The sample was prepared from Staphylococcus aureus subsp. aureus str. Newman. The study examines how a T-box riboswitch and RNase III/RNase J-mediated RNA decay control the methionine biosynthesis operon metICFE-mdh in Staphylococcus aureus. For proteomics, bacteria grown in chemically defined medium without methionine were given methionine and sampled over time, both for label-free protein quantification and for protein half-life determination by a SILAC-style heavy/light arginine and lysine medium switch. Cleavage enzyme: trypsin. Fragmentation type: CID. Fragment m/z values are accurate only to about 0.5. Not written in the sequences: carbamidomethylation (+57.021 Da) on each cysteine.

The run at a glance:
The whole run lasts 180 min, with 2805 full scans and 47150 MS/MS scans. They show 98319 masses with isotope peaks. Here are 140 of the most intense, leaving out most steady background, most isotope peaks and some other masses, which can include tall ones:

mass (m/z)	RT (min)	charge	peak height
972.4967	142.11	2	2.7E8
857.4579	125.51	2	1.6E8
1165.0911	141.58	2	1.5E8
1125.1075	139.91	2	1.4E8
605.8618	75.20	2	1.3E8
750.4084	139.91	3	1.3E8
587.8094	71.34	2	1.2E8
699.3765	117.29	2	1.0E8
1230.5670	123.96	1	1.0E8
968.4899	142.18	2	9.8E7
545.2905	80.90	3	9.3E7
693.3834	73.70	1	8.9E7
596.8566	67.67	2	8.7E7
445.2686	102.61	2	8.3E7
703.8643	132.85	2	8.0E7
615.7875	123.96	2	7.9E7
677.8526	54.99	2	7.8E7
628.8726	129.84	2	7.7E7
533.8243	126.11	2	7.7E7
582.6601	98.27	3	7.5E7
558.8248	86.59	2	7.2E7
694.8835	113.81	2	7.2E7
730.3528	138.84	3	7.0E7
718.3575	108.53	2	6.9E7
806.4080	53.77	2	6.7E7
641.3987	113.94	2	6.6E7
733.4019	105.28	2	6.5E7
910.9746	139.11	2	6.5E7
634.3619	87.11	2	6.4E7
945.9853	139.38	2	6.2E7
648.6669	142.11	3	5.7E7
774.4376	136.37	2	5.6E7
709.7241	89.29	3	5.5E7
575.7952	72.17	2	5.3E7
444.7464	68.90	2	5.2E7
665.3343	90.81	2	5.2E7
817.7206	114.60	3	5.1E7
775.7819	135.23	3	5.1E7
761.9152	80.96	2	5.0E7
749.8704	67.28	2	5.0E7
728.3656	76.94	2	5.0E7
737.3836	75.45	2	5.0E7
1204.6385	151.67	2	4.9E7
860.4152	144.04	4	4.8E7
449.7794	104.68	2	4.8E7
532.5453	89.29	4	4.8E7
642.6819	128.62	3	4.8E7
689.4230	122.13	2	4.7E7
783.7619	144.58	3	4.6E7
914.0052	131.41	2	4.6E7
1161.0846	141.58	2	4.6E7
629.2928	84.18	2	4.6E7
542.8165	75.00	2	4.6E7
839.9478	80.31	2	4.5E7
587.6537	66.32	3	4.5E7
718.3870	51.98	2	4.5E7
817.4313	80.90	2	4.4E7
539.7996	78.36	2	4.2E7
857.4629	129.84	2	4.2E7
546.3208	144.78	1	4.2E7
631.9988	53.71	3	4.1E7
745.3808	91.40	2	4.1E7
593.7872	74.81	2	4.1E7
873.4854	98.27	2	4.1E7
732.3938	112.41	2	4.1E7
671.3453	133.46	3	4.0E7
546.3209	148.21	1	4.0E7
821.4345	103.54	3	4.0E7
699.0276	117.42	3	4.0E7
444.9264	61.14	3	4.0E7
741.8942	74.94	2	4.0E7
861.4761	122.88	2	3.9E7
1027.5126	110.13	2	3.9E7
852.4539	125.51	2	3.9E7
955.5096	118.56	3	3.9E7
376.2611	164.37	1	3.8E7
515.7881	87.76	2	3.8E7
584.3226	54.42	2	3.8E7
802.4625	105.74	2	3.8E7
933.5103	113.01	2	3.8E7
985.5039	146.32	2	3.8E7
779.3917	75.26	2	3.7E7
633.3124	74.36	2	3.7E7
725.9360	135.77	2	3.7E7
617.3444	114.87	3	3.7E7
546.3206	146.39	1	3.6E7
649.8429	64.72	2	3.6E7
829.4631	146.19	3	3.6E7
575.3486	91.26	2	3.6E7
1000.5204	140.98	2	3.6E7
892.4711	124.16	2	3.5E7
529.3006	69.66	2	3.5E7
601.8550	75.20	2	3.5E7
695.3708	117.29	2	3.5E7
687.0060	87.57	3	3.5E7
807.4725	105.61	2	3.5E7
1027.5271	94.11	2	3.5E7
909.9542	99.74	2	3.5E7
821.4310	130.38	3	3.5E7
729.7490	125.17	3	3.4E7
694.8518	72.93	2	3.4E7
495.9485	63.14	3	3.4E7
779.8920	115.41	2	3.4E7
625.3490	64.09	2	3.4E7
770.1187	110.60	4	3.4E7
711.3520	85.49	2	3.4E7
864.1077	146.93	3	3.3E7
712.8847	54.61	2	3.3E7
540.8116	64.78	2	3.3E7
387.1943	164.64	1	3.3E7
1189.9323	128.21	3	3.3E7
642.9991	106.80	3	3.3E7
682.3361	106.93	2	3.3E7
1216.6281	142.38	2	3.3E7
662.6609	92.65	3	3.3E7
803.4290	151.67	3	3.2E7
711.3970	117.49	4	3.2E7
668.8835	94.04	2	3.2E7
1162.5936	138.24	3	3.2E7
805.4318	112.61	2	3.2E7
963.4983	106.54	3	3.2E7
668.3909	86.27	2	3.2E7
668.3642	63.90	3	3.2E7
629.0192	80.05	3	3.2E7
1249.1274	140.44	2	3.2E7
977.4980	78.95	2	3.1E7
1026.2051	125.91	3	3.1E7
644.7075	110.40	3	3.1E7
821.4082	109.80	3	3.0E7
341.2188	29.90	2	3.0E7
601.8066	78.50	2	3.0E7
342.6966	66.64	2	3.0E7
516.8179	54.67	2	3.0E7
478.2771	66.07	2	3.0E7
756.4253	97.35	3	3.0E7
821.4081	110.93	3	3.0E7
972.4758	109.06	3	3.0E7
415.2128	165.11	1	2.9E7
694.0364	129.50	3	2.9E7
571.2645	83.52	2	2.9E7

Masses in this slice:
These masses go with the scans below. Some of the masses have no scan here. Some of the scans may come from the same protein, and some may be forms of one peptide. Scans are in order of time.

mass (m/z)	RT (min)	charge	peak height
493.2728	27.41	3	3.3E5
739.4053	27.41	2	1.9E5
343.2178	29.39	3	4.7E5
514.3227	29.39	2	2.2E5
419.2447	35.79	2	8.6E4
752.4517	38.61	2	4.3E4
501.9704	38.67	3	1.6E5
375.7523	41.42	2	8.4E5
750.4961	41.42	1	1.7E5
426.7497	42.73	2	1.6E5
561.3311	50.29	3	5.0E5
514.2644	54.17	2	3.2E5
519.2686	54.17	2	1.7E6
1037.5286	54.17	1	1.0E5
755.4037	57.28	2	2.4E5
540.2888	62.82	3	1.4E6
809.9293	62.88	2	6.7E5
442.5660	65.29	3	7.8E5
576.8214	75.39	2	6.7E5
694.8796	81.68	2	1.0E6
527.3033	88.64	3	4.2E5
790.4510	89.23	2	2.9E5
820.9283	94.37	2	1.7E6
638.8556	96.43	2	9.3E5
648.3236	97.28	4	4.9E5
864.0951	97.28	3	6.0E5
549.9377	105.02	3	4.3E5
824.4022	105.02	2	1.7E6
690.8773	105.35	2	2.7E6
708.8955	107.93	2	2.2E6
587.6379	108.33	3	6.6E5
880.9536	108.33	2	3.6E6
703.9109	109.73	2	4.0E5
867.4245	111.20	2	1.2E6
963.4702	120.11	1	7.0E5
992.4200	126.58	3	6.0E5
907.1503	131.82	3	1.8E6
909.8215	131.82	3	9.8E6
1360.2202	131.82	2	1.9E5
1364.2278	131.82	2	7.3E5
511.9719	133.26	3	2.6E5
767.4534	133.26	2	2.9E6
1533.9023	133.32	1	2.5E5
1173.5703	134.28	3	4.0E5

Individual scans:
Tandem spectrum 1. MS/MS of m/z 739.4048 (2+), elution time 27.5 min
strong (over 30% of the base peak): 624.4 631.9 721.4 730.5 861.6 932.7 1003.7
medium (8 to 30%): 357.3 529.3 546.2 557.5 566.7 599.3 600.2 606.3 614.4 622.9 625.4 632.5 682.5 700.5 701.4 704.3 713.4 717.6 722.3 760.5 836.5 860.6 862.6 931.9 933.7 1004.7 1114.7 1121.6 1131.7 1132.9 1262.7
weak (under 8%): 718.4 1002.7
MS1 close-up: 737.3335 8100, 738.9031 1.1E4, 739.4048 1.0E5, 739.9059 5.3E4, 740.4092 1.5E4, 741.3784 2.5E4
Fragment matches:
y(3) +TTK[+8.0142] 357.3
y(6) +PGI 624.4
y(7) +K[+8.0142] 760.5
y(8) +T 861.6
y(9) +A 932.7
y(10) +A 1003.7
y(11) +Q 1131.7
y(12) +M 1262.7
y(12) 2+ 631.9
y(13) 2+ +T 682.5
b(5) 546.2
b(11) 1121.6
y(6)-H2O 606.3
y(11)-NH3 1114.7
y(11)-H2O 2+ 557.5
b(5)-NH3 529.3
b(6)-H2O 599.3
b(8)-H2O 836.5
p-H2O 2+ 730.5
y(6) 13C 625.4
y(8) 13C 862.6
y(9) 13C 933.7
y(10) 13C 1004.7
y(11) 13C 1132.9
Putative peptide: NTMQAATK[+8.0142]PGITTK[+8.0142] - near certain
Source protein: Methionine aminopeptidase (map, P0A078)

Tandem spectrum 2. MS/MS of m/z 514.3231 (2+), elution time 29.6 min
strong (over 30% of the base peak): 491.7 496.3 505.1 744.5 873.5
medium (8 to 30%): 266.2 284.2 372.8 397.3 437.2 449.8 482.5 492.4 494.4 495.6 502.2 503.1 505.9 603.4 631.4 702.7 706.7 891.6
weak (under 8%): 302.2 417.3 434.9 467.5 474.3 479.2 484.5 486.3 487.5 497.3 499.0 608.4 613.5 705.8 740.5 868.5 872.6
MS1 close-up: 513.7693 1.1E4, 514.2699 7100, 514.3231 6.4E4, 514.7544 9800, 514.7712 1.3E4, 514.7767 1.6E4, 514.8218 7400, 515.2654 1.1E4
Fragment matches:
y(2) +EK[+8.0142] 284.2
y(3) +L 397.3
b(3) +R[+10.0083]LH 417.3
b(5) +TI 631.4
b(6) +L 744.5
b(6) 2+ 372.8
b(7) +E 873.5
y(2)-H2O 266.2
y(4)-H2O 492.4
b(5)-H2O 613.5
a(5) 603.4
p-H2O 2+ 505.1
Putative peptide: R[+10.0083]LHTILEK[+8.0142] - near certain
Source protein: ATP-dependent protease ATPase subunit HslU (hslU, A6QGF4)

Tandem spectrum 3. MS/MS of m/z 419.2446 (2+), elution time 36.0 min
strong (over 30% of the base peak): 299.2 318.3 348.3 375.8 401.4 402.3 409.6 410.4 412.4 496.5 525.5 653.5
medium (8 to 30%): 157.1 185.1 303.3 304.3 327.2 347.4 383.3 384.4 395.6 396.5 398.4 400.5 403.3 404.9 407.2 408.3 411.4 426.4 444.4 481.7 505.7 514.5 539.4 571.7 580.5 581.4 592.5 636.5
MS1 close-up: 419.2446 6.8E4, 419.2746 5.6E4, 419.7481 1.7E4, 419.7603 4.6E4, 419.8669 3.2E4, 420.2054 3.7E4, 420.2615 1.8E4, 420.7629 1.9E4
Fragment matches:
y(2) +NR[+10.0083] 299.2
y(3) +L 412.4
y(4) +L 525.5
y(5) +Q 653.5
y(6) 2+ +P 375.8
b(4) 426.4
b(5) +L 539.4
b(4)-H2O 408.3
a(2) 157.1
b(2) or y(1) 185.1
b(6)-NH3 or y(5)-NH3 636.5
p-H2O 2+ 410.4
Putative peptide: SPQLLNR[+10.0083] - near certain
Source protein: Staphopain A (sspP, P65825)

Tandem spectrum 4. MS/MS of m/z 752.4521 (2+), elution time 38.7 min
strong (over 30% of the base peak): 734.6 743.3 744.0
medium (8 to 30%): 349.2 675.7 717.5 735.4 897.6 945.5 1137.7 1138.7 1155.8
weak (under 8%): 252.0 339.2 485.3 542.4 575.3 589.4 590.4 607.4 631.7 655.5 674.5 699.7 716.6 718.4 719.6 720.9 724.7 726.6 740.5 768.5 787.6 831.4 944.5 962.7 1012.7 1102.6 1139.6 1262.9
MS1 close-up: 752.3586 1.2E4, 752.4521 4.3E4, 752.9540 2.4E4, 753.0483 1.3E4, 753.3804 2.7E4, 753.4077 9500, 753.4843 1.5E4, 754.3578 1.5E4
Fragment matches:
y(3) +PPK[+8.0142] 349.2
y(4) +K[+8.0142] 485.3
y(5) +G 542.4
y(6) +I 655.5
y(7) +L 768.5
y(8) +E 897.6
y(9) +D 1012.7
y(11) +NK[+8.0142] 1262.9
b(5) 607.4
b(8) +ELI 962.7
b(10) +GK[+8.0142] 1155.8
b(12) 2+ +PP 675.7
b(3)-NH3 339.2
b(5)-H2O 589.4
b(5)-NH3 590.4
b(7)-H2O 831.4
b(8)-H2O 944.5
b(8)-NH3 945.5
b(10)-H2O 1137.7
b(10)-NH3 1138.7
p-H2O 2+ 743.3
b(10)-NH3 13C 1139.6
Putative peptide: QINK[+8.0142]DELIGK[+8.0142]PPK[+8.0142] - near certain
Source protein: HPr kinase/phosphorylase (hprK, A6QF68)

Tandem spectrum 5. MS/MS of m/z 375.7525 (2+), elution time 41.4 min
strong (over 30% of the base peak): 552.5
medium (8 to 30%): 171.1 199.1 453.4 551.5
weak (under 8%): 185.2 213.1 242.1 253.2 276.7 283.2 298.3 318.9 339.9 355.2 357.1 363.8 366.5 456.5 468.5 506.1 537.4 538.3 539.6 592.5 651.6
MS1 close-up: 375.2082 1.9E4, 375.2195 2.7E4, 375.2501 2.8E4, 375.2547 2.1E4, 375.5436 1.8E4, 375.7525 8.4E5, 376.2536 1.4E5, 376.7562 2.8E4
Fragment matches:
y(3) +AGK[+8.0142] 283.2
y(5) +GI 453.4
y(6) +V 552.5
y(7) +V 651.6
b(2) +VV 199.1
b(3) +V 298.3
a(2) 171.1
Putative peptide: VVVGIAGK[+8.0142] - near certain
Source protein: Mannitol-specific phosphotransferase enzyme IIA component (mtlF, P0A0D7)

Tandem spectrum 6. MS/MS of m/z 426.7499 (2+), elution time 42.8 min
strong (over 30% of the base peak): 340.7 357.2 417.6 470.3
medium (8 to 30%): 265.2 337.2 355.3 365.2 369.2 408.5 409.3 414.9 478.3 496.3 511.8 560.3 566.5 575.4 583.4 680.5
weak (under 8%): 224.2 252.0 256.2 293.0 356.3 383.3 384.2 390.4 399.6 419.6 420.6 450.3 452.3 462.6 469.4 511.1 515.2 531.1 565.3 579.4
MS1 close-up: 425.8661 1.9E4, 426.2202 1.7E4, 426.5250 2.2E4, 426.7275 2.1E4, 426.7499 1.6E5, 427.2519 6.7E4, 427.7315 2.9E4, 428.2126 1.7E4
Fragment matches:
y(2) +TK[+8.0142] 256.2
y(3) +T 357.2
y(4) +L 470.3
y(5) +I 583.4
y(6) +P 680.5
y(6) 2+ 340.7
y(7) 2+ +G 369.2
b(4) 383.3
b(5) +L 496.3
y(4)-H2O 452.3
b(4)-H2O 365.2
b(5)-H2O 478.3
b(6)-H2O 579.4
a(4) 355.3
p-H2O 2+ 417.6
Putative peptide: DGPILTTK[+8.0142] - near certain
Source protein: Methionine aminopeptidase (map, P0A078)

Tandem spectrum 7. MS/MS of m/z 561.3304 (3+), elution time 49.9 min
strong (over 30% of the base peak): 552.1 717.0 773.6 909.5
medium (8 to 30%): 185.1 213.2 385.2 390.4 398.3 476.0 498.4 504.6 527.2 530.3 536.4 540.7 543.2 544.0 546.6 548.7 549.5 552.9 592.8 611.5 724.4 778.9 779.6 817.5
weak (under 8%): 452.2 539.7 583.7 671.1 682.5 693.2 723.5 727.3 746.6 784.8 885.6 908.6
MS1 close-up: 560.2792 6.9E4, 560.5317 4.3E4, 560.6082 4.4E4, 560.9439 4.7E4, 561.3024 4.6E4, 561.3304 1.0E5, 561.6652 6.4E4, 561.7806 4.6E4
Fragment matches:
y(1) +R[+10.0083] 185.1
y(3) +VT 385.2
y(4) +I 498.4
y(5) +I 611.5
y(6) +A 682.5
y(7) +P 779.6
y(7) 2+ 390.4
y(12) 2+ 717.0
y(13) 2+ +L 773.6
b(7) 2+ 452.2
b(9) 2+ +PA 536.4
b(10) 2+ +I 592.8
b(7)-H2O 885.6
Putative peptide: K[+8.0142]LCR[+10.0083]PETPAIIVTR[+10.0083] - near certain
Source protein: HPr kinase/phosphorylase (hprK, A6QF68)

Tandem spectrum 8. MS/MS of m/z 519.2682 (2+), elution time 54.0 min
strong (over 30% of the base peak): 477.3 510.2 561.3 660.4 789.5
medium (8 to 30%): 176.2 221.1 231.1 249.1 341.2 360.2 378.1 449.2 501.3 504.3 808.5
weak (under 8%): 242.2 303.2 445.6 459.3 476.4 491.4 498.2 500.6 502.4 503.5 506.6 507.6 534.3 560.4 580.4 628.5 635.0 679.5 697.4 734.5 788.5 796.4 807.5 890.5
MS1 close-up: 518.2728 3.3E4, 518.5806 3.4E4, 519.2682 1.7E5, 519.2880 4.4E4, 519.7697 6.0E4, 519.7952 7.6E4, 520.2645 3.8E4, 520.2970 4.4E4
Fragment matches:
y(2) +GR[+10.0083] 242.2
y(3) +V 341.2
y(4) +Y 504.3
y(5) +G 561.3
y(6) +V 660.4
y(7) +E 789.5
y(8) +T 890.5
b(2) +FT 249.1
b(3) +E 378.1
b(4) +V 477.3
b(5) +G 534.3
b(6) +Y 697.4
b(7) +V 796.4
b(2)-H2O 231.1
b(3)-H2O 360.2
b(4)-H2O 459.3
a(2) 221.1
p-H2O 2+ 510.2
Putative peptide: FTEVGYVGR[+10.0083] - near certain
Source protein: ATP-dependent protease ATPase subunit HslU (hslU, A6QGF4)

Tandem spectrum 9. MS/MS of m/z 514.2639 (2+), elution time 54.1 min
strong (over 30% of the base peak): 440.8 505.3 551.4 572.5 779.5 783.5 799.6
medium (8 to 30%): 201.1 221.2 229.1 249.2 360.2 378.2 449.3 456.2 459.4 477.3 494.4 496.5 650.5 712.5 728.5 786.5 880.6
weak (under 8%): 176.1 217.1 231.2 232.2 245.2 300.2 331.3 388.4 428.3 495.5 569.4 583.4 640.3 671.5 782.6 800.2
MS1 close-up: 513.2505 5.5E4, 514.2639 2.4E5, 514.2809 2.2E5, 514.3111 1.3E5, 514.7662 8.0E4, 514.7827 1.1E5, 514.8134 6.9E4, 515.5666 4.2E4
Compared with scan 8, this peptide measures about 10.01 Da lighter. The peaks in common include scan 8's b(2), b(3) and b(4). Shifted by that mass: that scan's y(3) to 331.3, y(4) to 494.4, y(5) to 551.4, y(6) to 650.5, y(7) to 779.5.
Fragment matches:
y(3) +VGR 331.3
y(4) +Y 494.4
y(5) +G 551.4
y(6) +V 650.5
y(7) +E 779.5
y(8) +T 880.6
y(8) 2+ 440.8
b(2) +FT 249.2
b(3) +E 378.2
b(4) +V 477.3
b(2)-H2O 231.2
b(3)-H2O 360.2
b(4)-H2O 459.4
a(2) 221.2
p-H2O 2+ 505.3
y(4) 13C 495.5
Putative peptide: FTEVGYVGR - near certain
Source protein: ATP-dependent protease ATPase subunit HslU (hslU, A6QGF4)

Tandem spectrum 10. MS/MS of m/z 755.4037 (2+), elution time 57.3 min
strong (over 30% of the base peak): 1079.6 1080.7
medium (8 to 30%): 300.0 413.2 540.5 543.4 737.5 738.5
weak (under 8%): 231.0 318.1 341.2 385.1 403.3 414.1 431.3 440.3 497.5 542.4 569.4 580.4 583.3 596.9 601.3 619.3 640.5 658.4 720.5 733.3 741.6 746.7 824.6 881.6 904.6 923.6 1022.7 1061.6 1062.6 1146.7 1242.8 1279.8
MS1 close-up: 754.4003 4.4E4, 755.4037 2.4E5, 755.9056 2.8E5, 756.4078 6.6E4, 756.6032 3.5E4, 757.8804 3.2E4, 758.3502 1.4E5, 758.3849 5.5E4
Fragment matches:
y(4) 497.5
y(7) +NNV 824.6
y(8) +G 881.6
y(10) +PT 1079.6
y(10) 2+ 540.5
y(11) 2+ +I 596.9
y(12) +S 1279.8
y(12) 2+ 640.5
b(2) +TE 231.0
b(3) +S 318.1
b(4) +I 431.3
b(12) 1242.8
y(10)-H2O 1061.6
b(3)-H2O 300.0
b(4)-H2O 413.2
a(4) 403.3
a(6) 601.3
a(7) 658.4
p-H2O 2+ 746.7
b(4)-H2O 13C 414.1
y(10) 13C 1080.7
Putative peptide: TESIPTGNNVTQLK[+8.0142] - near certain
Source protein: Staphopain A (sspP, P65825)

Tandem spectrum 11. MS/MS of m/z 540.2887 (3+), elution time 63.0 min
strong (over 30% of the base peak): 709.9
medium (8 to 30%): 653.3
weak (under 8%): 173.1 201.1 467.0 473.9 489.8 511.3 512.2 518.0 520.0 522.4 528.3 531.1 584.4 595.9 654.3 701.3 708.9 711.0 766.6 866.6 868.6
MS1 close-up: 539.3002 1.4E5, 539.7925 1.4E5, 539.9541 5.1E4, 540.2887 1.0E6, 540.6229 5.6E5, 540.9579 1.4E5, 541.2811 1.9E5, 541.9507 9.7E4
Fragment matches:
y(9) 2+ 531.1
y(10) 2+ +E 595.9
y(11) 2+ +D 653.3
y(12) 2+ +L 709.9
b(2) +SL 201.1
b(9) 2+ 520.0
y(9)-H2O 2+ 522.4
a(2) 173.1
Putative peptide: SLLDEESK[+8.0142]QEISPK[+8.0142] - near certain
Source protein: ATP-dependent protease ATPase subunit HslU (hslU, A6QGF4)

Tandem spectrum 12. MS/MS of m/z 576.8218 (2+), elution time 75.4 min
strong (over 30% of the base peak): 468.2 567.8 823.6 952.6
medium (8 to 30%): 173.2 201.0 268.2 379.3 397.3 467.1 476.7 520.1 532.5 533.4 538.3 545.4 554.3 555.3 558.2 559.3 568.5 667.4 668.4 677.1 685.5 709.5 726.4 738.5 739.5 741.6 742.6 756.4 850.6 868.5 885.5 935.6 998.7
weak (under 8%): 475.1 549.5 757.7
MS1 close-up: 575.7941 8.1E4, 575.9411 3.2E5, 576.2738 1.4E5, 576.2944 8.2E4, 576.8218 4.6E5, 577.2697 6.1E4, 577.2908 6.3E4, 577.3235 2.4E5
Fragment matches:
y(2) +LK[+8.0142] 268.2
y(3) +E 397.3
y(4) +A 468.2
y(6) +QL 709.5
y(7) +N 823.6
y(8) +E 952.6
y(8) 2+ 476.7
b(2) +SL 201.0
b(6) 685.5
b(7) +A 756.4
b(8) +E 885.5
b(9) +L 998.7
y(3)-H2O 379.3
b(5)-H2O 554.3
b(5)-NH3 555.3
b(6)-H2O 667.4
b(6)-NH3 668.4
b(7)-H2O 738.5
b(7)-NH3 739.5
b(8)-NH3 868.5
a(2) 173.2
p-H2O 2+ 567.8
Putative peptide: SLENQLAELK[+8.0142] - near certain
Source protein: Uncharacterized protein (NWMN_2160, A0A0H3KI87)

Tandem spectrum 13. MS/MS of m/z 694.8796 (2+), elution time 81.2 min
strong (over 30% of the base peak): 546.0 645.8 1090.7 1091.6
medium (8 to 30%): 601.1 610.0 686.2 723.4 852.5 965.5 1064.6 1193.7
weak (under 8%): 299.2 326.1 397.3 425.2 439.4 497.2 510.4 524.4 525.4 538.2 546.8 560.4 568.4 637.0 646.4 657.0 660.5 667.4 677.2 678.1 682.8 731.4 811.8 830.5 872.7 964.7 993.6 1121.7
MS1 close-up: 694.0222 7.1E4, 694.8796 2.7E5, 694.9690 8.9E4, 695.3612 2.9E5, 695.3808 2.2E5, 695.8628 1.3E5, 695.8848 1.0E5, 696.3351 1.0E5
Fragment matches:
y(9) 993.6
y(9) 2+ 497.2
y(10) +P 1090.7
y(10) 2+ 546.0
y(11) 2+ +Q 610.0
b(3) +GLQ 299.2
y(11)-H2O 2+ 601.1
a(7) 723.4
a(10) 1064.6
p-H2O 2+ 686.2
y(10) 13C 1091.6
Putative peptide: GLQPPEELVEAAK[+8.0142] - toss-up
Source protein: HPr kinase/phosphorylase (hprK, A6QF68), if the peptide is right

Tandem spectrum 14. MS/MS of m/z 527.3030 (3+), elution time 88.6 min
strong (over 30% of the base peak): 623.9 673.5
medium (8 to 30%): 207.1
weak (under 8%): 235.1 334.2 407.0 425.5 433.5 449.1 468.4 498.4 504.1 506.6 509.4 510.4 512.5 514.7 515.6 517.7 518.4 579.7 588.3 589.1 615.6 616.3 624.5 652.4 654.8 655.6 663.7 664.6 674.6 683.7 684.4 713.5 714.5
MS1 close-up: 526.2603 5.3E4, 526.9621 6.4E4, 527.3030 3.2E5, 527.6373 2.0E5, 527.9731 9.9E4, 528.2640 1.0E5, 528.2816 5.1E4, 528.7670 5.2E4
Fragment matches:
y(10) 2+ 588.3
y(11) 2+ +A 623.9
y(12) 2+ +V 673.5
b(2) +SF 235.1
b(3) +V 334.2
b(13) 2+ 713.5
a(2) 207.1
Putative peptide: SFVAQIEHTVIVTK[+8.0142] - very likely
Source protein: Methionine aminopeptidase (map, P0A078)

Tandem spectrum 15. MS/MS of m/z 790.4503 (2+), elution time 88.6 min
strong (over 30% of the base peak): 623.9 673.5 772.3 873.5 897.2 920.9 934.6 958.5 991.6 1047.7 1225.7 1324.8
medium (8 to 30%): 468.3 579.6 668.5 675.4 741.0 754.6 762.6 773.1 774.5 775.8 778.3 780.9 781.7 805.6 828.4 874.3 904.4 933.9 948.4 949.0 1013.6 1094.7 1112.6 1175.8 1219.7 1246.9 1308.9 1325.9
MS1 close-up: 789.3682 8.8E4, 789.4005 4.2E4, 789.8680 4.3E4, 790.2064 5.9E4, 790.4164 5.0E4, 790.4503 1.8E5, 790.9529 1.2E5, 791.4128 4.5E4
Fragment matches:
y(4) 468.3
y(6) +TV 668.5
y(7) +H 805.6
y(8) +E 934.6
y(9) +I 1047.7
y(10) +Q 1175.8
y(11) +A 1246.9
y(11) 2+ 623.9
y(12) 2+ +V 673.5
b(9) 1013.6
b(10) +V 1112.6
b(11) +I 1225.7
b(12) +V 1324.8
b(10)-H2O 1094.7
p-H2O 2+ 781.7
b(12) 13C 1325.9
Putative peptide: SFVAQIEHTVIVTK[+8.0142] - near certain
Source protein: Methionine aminopeptidase (map, P0A078)

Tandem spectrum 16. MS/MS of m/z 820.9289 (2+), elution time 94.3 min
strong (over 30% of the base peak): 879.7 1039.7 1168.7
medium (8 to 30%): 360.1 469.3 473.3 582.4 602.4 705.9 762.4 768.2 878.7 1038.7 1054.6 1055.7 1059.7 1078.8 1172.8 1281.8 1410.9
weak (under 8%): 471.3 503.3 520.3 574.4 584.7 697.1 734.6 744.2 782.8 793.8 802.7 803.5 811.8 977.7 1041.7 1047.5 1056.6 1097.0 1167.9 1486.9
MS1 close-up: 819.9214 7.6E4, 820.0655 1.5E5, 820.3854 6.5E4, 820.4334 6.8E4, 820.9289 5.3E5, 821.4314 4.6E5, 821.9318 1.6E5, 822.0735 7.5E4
Fragment matches: -
Putative peptide: unknown

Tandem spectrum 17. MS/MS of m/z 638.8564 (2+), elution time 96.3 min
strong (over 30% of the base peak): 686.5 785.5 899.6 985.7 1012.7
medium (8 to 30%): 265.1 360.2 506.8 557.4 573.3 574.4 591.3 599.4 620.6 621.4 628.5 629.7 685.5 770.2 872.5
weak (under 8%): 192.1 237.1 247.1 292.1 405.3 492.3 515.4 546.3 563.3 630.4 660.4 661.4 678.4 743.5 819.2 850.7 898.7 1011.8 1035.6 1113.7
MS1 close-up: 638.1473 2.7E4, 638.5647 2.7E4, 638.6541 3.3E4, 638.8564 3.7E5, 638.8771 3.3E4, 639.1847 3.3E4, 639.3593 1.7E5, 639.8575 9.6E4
Fragment matches:
y(5) 599.4
y(6) +S 686.5
y(7) +V 785.5
y(8) +N 899.6
y(9) +I 1012.7
y(9) 2+ 506.8
y(10) +T 1113.7
y(10) 2+ 557.4
b(2) +YT 265.1
b(4) +IN 492.3
b(5) +V 591.3
b(6) +S 678.4
b(9) +PFL 1035.6
b(2)-H2O 247.1
b(3)-H2O 360.2
b(5)-H2O 573.3
b(6)-H2O 660.4
a(2) 237.1
a(5) 563.3
p-H2O 2+ 629.7
Putative peptide: YTINVSPFLSK[+8.0142] - near certain
Source protein: Staphopain A (sspP, P65825)

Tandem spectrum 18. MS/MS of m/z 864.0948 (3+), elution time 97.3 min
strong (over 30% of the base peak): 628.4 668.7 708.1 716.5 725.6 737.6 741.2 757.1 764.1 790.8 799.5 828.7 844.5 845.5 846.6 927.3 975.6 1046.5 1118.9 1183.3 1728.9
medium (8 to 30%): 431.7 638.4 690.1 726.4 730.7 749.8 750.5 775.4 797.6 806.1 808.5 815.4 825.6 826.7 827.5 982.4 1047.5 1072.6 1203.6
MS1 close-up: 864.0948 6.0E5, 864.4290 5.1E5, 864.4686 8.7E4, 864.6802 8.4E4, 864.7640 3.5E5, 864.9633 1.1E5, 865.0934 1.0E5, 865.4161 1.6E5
Fragment matches:
y(6) 628.4
y(8) 2+ +PH 431.7
y(9) +I 975.6
y(10) +A 1046.5
y(18) 2+ 927.3
b(5) 638.4
b(9) 1072.6
b(10) +M 1203.6
b(13) 2+ +GNG 716.5
b(15) 2+ +LA 808.5
b(16) +I 1728.9
b(18) 2+ +PH 982.4
b(21) 2+ +GTD 1118.9
b(22) 2+ +E 1183.3
y(8)-H2O 844.5
b(14)-H2O 2+ 764.1
b(15)-H2O 2+ 799.5
y(10) 13C 1047.5
Putative peptide: DR[+10.0083]EQVVSTFMGNGLAIPHGTDEAK[+8.0142] - very likely
Source protein: Mannitol-specific phosphotransferase enzyme IIA component (mtlF, P0A0D7)

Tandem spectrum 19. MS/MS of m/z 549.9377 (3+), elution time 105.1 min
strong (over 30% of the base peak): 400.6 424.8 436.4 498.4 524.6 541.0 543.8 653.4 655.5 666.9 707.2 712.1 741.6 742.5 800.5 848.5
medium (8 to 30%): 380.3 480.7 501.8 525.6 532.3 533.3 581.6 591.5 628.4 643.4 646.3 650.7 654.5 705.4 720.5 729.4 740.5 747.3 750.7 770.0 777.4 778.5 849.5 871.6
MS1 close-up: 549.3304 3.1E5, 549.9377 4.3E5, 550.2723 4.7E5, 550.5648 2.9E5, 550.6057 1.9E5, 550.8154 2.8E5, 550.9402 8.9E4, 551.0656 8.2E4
Fragment matches:
y(6) 653.4
y(7) +F 800.5
y(7) 2+ 400.6
y(8) +A 871.6
y(8) 2+ 436.4
y(9) 2+ +M 501.8
b(6) 646.3
b(7) +M 777.4
b(8) +A 848.5
b(8) 2+ 424.8
b(9) 2+ +F 498.4
b(12) 2+ +ENA 655.5
b(13) 2+ +I 712.1
b(7)-H2O 2+ 380.3
b(6)-H2O or y(12)-H2O 2+ 628.4
y(6) 13C 654.5
b(8) 13C 849.5
Putative peptide: VCDVATMAFENAIAK[+8.0142] - very likely
Source protein: Methionine aminopeptidase (map, P0A078)

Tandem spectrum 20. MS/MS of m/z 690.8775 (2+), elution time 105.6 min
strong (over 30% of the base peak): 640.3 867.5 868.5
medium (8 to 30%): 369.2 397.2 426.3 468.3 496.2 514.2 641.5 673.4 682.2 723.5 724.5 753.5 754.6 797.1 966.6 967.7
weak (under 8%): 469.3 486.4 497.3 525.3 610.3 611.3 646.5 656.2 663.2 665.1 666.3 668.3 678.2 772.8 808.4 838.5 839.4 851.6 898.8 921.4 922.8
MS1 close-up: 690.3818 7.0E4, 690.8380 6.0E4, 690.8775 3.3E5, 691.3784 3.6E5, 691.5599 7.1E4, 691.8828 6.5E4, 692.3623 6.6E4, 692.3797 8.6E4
Fragment matches:
y(4) 426.3
y(5) +V 525.3
y(6) +D 640.3
y(7) +I 753.5
y(8) +N 867.5
y(9) +V 966.6
b(5) 514.2
b(4)-H2O 397.2
b(5)-H2O 496.2
b(6)-H2O 610.3
b(7)-H2O 723.5
b(8)-H2O 838.5
p-H2O 2+ 682.2
b(5)-H2O 13C 497.3
b(7)-H2O 13C 724.5
y(7) 13C 754.6
y(8) 13C 868.5
y(9) 13C 967.7
Putative peptide: EGDLVNIDVSALK[+8.0142] - near certain
Source protein: Methionine aminopeptidase (map, P0A078)

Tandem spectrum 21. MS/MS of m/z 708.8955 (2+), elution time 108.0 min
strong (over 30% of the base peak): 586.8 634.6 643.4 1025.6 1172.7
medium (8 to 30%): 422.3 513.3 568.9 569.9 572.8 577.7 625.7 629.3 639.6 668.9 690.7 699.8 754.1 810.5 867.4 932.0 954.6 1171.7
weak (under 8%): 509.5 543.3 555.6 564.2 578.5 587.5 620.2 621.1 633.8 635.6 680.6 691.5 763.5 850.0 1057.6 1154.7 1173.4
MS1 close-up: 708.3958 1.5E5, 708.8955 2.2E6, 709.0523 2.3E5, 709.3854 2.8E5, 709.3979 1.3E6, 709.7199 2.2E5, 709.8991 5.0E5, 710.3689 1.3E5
Fragment matches:
b(6) 639.6
b(8) +DL 867.4
b(9) +S 954.6
b(10) +A 1025.6
b(10) 2+ 513.3
b(11) +F 1172.7
b(11) 2+ 586.8
b(12) 2+ +I 643.4
b(11)-H2O 1154.7
b(12)-H2O 2+ 634.6
p-H2O 2+ 699.8
Putative peptide: SISTNK[+8.0142]DLSAFIL - near certain
Source protein: ATP-dependent protease ATPase subunit HslU (hslU, A6QGF4)

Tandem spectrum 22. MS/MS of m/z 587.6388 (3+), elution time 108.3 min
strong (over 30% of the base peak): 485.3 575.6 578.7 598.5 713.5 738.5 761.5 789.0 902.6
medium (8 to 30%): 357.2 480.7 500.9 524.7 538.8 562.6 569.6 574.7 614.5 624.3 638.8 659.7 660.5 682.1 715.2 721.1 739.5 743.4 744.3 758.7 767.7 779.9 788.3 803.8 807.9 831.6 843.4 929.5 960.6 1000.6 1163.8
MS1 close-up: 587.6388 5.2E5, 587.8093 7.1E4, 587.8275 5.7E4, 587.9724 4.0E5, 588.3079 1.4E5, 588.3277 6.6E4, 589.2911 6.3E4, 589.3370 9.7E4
Fragment matches:
y(4) 485.3
y(5) +I 598.5
y(6) +Y 761.5
y(9) 2+ +TDA 524.7
y(10) 2+ +V 574.7
y(13) 2+ +SGA 682.1
y(15) 2+ +VD 789.0
b(7) 614.5
b(8) +V 713.5
b(10) +TD 929.5
b(11) +A 1000.6
b(11) 2+ 500.9
b(12) +Y 1163.8
b(15) 2+ +IQA 738.5
b(16) 2+ +M 803.8
y(6)-H2O 743.4
y(15)-H2O 2+ 779.9
y(3) or b(8) 2+ 357.2
b(13) 2+ or y(12) 2+ 638.8
Putative peptide: ALVDSGAVTDAYIQAMK[+8.0142] - near certain
Source protein: Mannitol-specific phosphotransferase enzyme IIA component (mtlF, P0A0D7)

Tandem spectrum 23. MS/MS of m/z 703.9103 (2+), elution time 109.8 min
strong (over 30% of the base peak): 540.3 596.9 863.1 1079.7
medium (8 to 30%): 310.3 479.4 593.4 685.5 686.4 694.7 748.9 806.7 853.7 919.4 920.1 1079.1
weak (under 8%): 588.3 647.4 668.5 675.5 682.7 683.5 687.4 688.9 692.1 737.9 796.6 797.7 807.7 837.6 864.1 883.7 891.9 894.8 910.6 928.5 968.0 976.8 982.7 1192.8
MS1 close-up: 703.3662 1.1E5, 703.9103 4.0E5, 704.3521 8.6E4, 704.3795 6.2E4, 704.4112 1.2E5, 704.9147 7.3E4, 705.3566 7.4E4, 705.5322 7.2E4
Fragment matches:
y(4) 479.4
y(5) +N 593.4
y(7) +FI 853.7
y(8) +E 982.7
y(9) +P 1079.7
y(9) 2+ 540.3
y(10) +L 1192.8
y(10) 2+ 596.9
y(11) 2+ +T 647.4
b(8) 928.5
b(3)-H2O 310.3
b(6)-H2O 683.5
b(7)-H2O 796.6
b(8)-H2O 910.6
p-H2O 2+ 694.7
Putative peptide: ITLPEFINPNIK[+8.0142] - near certain
Source protein: NmrA-like domain-containing protein (NWMN_2475, A0A0H3KAP5)

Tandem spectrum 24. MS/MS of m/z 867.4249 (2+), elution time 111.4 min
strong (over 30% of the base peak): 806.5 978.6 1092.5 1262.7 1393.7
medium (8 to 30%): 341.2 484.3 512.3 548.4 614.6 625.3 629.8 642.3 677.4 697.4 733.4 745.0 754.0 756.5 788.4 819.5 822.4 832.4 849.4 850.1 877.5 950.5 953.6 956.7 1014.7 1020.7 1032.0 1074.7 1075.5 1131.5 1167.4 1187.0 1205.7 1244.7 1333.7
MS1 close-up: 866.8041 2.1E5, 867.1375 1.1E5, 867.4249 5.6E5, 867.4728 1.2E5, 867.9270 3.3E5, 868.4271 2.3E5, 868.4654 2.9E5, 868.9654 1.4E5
Fragment matches:
y(4) 548.4
y(5) +E 677.4
y(6) +E 806.5
y(7) +A 877.5
y(8) +T 978.6
y(9) +N 1092.5
y(10) +I 1205.7
y(11) +G 1262.7
y(12) +M 1393.7
y(12) 2+ 697.4
y(13) 2+ +I 754.0
b(3) +LNI 341.2
b(6) +MGI 642.3
b(7) +N 756.5
b(12) 1333.7
y(6)-H2O 788.4
y(11)-H2O 1244.7
y(13)-H2O 2+ 745.0
b(5)-NH3 512.3
b(6)-NH3 625.3
Putative peptide: LNIMGINTAEEFSER[+10.0083] - near certain
Source protein: HPr kinase/phosphorylase (hprK, A6QF68)

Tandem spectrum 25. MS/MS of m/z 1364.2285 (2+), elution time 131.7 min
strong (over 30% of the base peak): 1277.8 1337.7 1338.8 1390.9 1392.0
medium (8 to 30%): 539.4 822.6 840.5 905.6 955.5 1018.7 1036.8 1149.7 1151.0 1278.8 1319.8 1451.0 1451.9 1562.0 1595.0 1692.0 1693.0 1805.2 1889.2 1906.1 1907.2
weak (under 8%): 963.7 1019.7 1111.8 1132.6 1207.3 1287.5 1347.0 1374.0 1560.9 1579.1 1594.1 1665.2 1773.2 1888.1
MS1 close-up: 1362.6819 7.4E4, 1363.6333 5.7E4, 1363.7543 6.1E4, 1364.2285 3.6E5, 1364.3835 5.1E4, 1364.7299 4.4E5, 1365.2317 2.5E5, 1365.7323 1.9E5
Fragment matches:
y(5) 539.4
y(7) +WD 840.5
y(8) +D 955.5
y(10) +GV 1111.8
y(12) +PE 1337.7
y(13) +I 1451.0
y(14) +Q 1579.1
y(15) +L 1692.0
y(16) +L 1805.2
y(17) +T 1906.1
y(21) 2+ 1151.0
y(22) 2+ +I 1207.3
b(8) 822.6
b(10) +TL 1036.8
b(11) +L 1149.7
b(12) +Q 1277.8
b(13) +I 1390.9
b(17) 1773.2
b(24) 2+ 1287.5
y(12)-H2O 1319.8
y(14)-H2O 1560.9
y(14)-NH3 1562.0
b(9)-H2O 905.6
b(10)-H2O 1018.7
b(11)-NH3 1132.6
b(13)-NH3 1374.0
b(12) 13C 1278.8
y(12) 13C 1338.8
b(13) 13C 1392.0
y(13) 13C 1451.9
y(15) 13C 1693.0
y(17) 13C 1907.2
Putative peptide: TNVIHSGLTLLQIPEGVDWDGEVVK[+8.0142] - near certain
Source protein: Mannitol-specific phosphotransferase enzyme IIA component (mtlF, P0A0D7)

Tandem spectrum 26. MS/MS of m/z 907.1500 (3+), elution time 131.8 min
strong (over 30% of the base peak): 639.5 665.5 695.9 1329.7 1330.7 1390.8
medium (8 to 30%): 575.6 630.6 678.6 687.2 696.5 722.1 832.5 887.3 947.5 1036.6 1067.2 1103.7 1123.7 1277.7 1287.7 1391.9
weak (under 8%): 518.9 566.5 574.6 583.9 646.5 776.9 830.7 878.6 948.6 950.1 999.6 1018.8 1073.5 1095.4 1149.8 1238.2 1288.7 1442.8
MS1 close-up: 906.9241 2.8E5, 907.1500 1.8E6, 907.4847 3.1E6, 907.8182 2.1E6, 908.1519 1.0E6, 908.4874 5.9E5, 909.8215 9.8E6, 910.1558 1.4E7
Relative to scan 25, this peptide measures about 8.01 Da lighter. Shared peaks include scan 25's b(10), b(11), b(12) and b(13). Shifted by that mass: that scan's y(7) to 832.5, y(8) to 947.5, y(10) to 1103.7, y(12) to 1329.7, y(13) to 1442.8.
Fragment matches:
y(6) 646.5
y(7) +W 832.5
y(8) +D 947.5
y(10) +GV 1103.7
y(12) +PE 1329.7
y(12) 2+ 665.5
y(13) +I 1442.8
y(13) 2+ 722.1
b(10) 1036.6
b(10) 2+ 518.9
b(11) +L 1149.8
b(11) 2+ 575.6
b(12) +Q 1277.7
b(12) 2+ 639.5
b(13) +I 1390.8
b(13) 2+ 695.9
b(17) 2+ 887.3
b(20) 2+ +DWD 1095.4
b(21) 2+ +G 1123.7
y(14)-H2O 2+ 776.9
b(12)-H2O 2+ 630.6
b(13)-H2O 2+ 687.2
y(8) 13C 948.6
y(12) 13C 1330.7
b(13) 13C 1391.9
Putative peptide: TNVIHSGLTLLQIPEGVDWDGEVVK - very likely
Source protein: Mannitol-specific phosphotransferase enzyme IIA component (mtlF, P0A0D7)

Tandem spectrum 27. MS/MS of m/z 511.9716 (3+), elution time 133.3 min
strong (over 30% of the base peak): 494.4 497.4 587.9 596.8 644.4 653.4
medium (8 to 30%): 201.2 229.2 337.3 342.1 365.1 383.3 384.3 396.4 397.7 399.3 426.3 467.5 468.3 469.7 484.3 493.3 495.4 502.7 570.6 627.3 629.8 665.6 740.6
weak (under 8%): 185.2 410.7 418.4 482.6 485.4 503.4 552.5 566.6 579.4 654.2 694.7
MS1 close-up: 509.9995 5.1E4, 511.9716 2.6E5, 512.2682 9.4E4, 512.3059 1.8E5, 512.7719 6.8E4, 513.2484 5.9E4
Fragment matches:
y(3) +QTK[+8.0142] 384.3
y(4) +I 497.4
y(7) +GSV 740.6
y(11) 2+ 596.8
y(12) 2+ +L 653.4
b(2) +DI 229.2
b(5) +LPI 552.5
b(6) +L 665.6
b(7) 2+ +E 397.7
b(9) 2+ +GS 469.7
y(5)-NH3 579.4
y(12)-H2O 2+ 644.4
a(2) 201.2
b(3) or y(6) 2+ 342.1
b(8) 2+ or y(8)-H2O 2+ 426.3
Putative peptide: DILPILEGSVIQTK[+8.0142] - near certain
Source protein: ATP-dependent protease ATPase subunit HslU (hslU, A6QGF4)

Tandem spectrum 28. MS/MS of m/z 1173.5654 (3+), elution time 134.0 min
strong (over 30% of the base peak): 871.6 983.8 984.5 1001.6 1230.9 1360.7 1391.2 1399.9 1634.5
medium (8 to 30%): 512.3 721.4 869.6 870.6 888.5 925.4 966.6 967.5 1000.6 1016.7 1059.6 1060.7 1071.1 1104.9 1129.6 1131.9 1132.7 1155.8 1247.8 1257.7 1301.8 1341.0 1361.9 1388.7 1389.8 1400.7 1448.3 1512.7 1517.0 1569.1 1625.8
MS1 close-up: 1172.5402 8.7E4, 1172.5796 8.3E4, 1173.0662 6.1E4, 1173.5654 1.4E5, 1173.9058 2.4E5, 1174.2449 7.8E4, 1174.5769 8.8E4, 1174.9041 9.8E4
Fragment matches:
y(7) 869.6
y(8) +M 1000.6
y(9) +E 1129.6
y(10) +Q 1257.7
y(11) +M 1388.7
y(12) +Q 1517.0
y(21) 2+ 1230.9
y(25) 2+ 1399.9
b(6) 721.4
b(10) 1059.6
b(12) +GM 1247.8
b(13) +L 1360.7
b(21) 2+ 1131.9
b(25) 2+ 1391.2
b(28) 2+ +NQL 1569.1
b(29) 2+ +M 1634.5
y(18)-H2O 2+ 1071.1
b(26) 2+ or y(26)-H2O 2+ 1448.3
b(10) 13C 1060.7
b(13) 13C 1361.9
Putative peptide: IK[+8.0142]VEQDPGALGMLGTNQNQQMQEMMNQLMPK[+8.0142] - very likely
Source protein: ATP-dependent protease ATPase subunit HslU (hslU, A6QGF4)

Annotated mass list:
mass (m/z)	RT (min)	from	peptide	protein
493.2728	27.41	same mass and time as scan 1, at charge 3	NTMQAATK[+8.0142]PGITTK[+8.0142]	map
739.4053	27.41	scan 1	NTMQAATK[+8.0142]PGITTK[+8.0142]	map
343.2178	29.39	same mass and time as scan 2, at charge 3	R[+10.0083]LHTILEK[+8.0142]	hslU
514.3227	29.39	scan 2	R[+10.0083]LHTILEK[+8.0142]	hslU
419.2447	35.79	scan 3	SPQLLNR[+10.0083]	sspP
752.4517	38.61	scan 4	QINK[+8.0142]DELIGK[+8.0142]PPK[+8.0142]	hprK
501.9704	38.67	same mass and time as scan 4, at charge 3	QINK[+8.0142]DELIGK[+8.0142]PPK[+8.0142]	hprK
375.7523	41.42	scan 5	VVVGIAGK[+8.0142]	mtlF
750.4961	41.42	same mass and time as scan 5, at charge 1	VVVGIAGK[+8.0142]	mtlF
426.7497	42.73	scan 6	DGPILTTK[+8.0142]	map
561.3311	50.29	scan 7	K[+8.0142]LCR[+10.0083]PETPAIIVTR[+10.0083]	hprK
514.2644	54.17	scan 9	FTEVGYVGR	hslU
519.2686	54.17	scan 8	FTEVGYVGR[+10.0083]	hslU
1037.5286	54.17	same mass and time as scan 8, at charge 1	FTEVGYVGR[+10.0083]	hslU
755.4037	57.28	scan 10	TESIPTGNNVTQLK[+8.0142]	sspP
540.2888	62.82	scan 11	SLLDEESK[+8.0142]QEISPK[+8.0142]	hslU
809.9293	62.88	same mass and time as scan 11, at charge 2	SLLDEESK[+8.0142]QEISPK[+8.0142]	hslU
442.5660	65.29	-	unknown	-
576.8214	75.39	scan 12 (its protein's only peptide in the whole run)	SLENQLAELK[+8.0142]	Uncharacterized protein (A0A0H3KI87) (rests on one peptide)
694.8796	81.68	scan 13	GLQPPEELVEAAK[+8.0142] (only a guess)	hprK, if the peptide is right
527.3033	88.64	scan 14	SFVAQIEHTVIVTK[+8.0142]	map
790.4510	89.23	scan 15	SFVAQIEHTVIVTK[+8.0142]	map
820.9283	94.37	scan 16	unknown	-
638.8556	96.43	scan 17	YTINVSPFLSK[+8.0142]	sspP
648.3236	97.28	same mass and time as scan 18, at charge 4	DR[+10.0083]EQVVSTFMGNGLAIPHGTDEAK[+8.0142]	mtlF
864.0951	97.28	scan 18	DR[+10.0083]EQVVSTFMGNGLAIPHGTDEAK[+8.0142]	mtlF
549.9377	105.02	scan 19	VCDVATMAFENAIAK[+8.0142]	map
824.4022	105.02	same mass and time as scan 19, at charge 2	VCDVATMAFENAIAK[+8.0142]	map
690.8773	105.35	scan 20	EGDLVNIDVSALK[+8.0142]	map
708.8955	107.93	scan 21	SISTNK[+8.0142]DLSAFIL	hslU
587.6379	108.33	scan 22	ALVDSGAVTDAYIQAMK[+8.0142]	mtlF
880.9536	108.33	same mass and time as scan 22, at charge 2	ALVDSGAVTDAYIQAMK[+8.0142]	mtlF
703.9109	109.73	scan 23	ITLPEFINPNIK[+8.0142]	NmrA-like domain-containing protein (A0A0H3KAP5)
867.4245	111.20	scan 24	LNIMGINTAEEFSER[+10.0083]	hprK
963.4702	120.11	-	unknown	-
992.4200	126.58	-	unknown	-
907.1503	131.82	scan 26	TNVIHSGLTLLQIPEGVDWDGEVVK	mtlF
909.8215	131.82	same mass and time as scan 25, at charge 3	TNVIHSGLTLLQIPEGVDWDGEVVK[+8.0142]	mtlF
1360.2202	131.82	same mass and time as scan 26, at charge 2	TNVIHSGLTLLQIPEGVDWDGEVVK	mtlF
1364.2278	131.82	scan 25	TNVIHSGLTLLQIPEGVDWDGEVVK[+8.0142]	mtlF
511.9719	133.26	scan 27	DILPILEGSVIQTK[+8.0142]	hslU
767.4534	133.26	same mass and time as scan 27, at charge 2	DILPILEGSVIQTK[+8.0142]	hslU
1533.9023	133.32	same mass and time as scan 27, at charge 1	DILPILEGSVIQTK[+8.0142]	hslU
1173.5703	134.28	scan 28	IK[+8.0142]VEQDPGALGMLGTNQNQQMQEMMNQLMPK[+8.0142]	hslU

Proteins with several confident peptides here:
- Scans 1, 6, 14, 15, 19 and 20: 5 peptides of Methionine aminopeptidase (map, P0A078). These scans cover residues 24-37, 86-98, 122-136 and 227-248 of its 252 residues.
- Scans 2, 8, 9, 11, 21, 27 and 28: 6 peptides of ATP-dependent protease ATPase subunit HslU (hslU, A6QGF4). These scans cover residues 42-55, 90-98, 203-233, 304-317, 418-425 and 455-467 of its 467 residues.
- Scans 3, 10 and 17: 3 peptides of Staphopain A (sspP, P65825). These scans cover residues 128-138, 183-196 and 294-300 of its 388 residues.
- Scans 4, 7 and 24: 3 peptides of HPr kinase/phosphorylase (hprK, A6QF68). These scans cover residues 75-88, 181-193 and 282-296 of its 310 residues. Scan 13 may belong here too.
- Scans 5, 18, 22, 25 and 26: 4 peptides of Mannitol-specific phosphotransferase enzyme IIA component (mtlF, P0A0D7). These scans cover residues 29-102 of its 144 residues.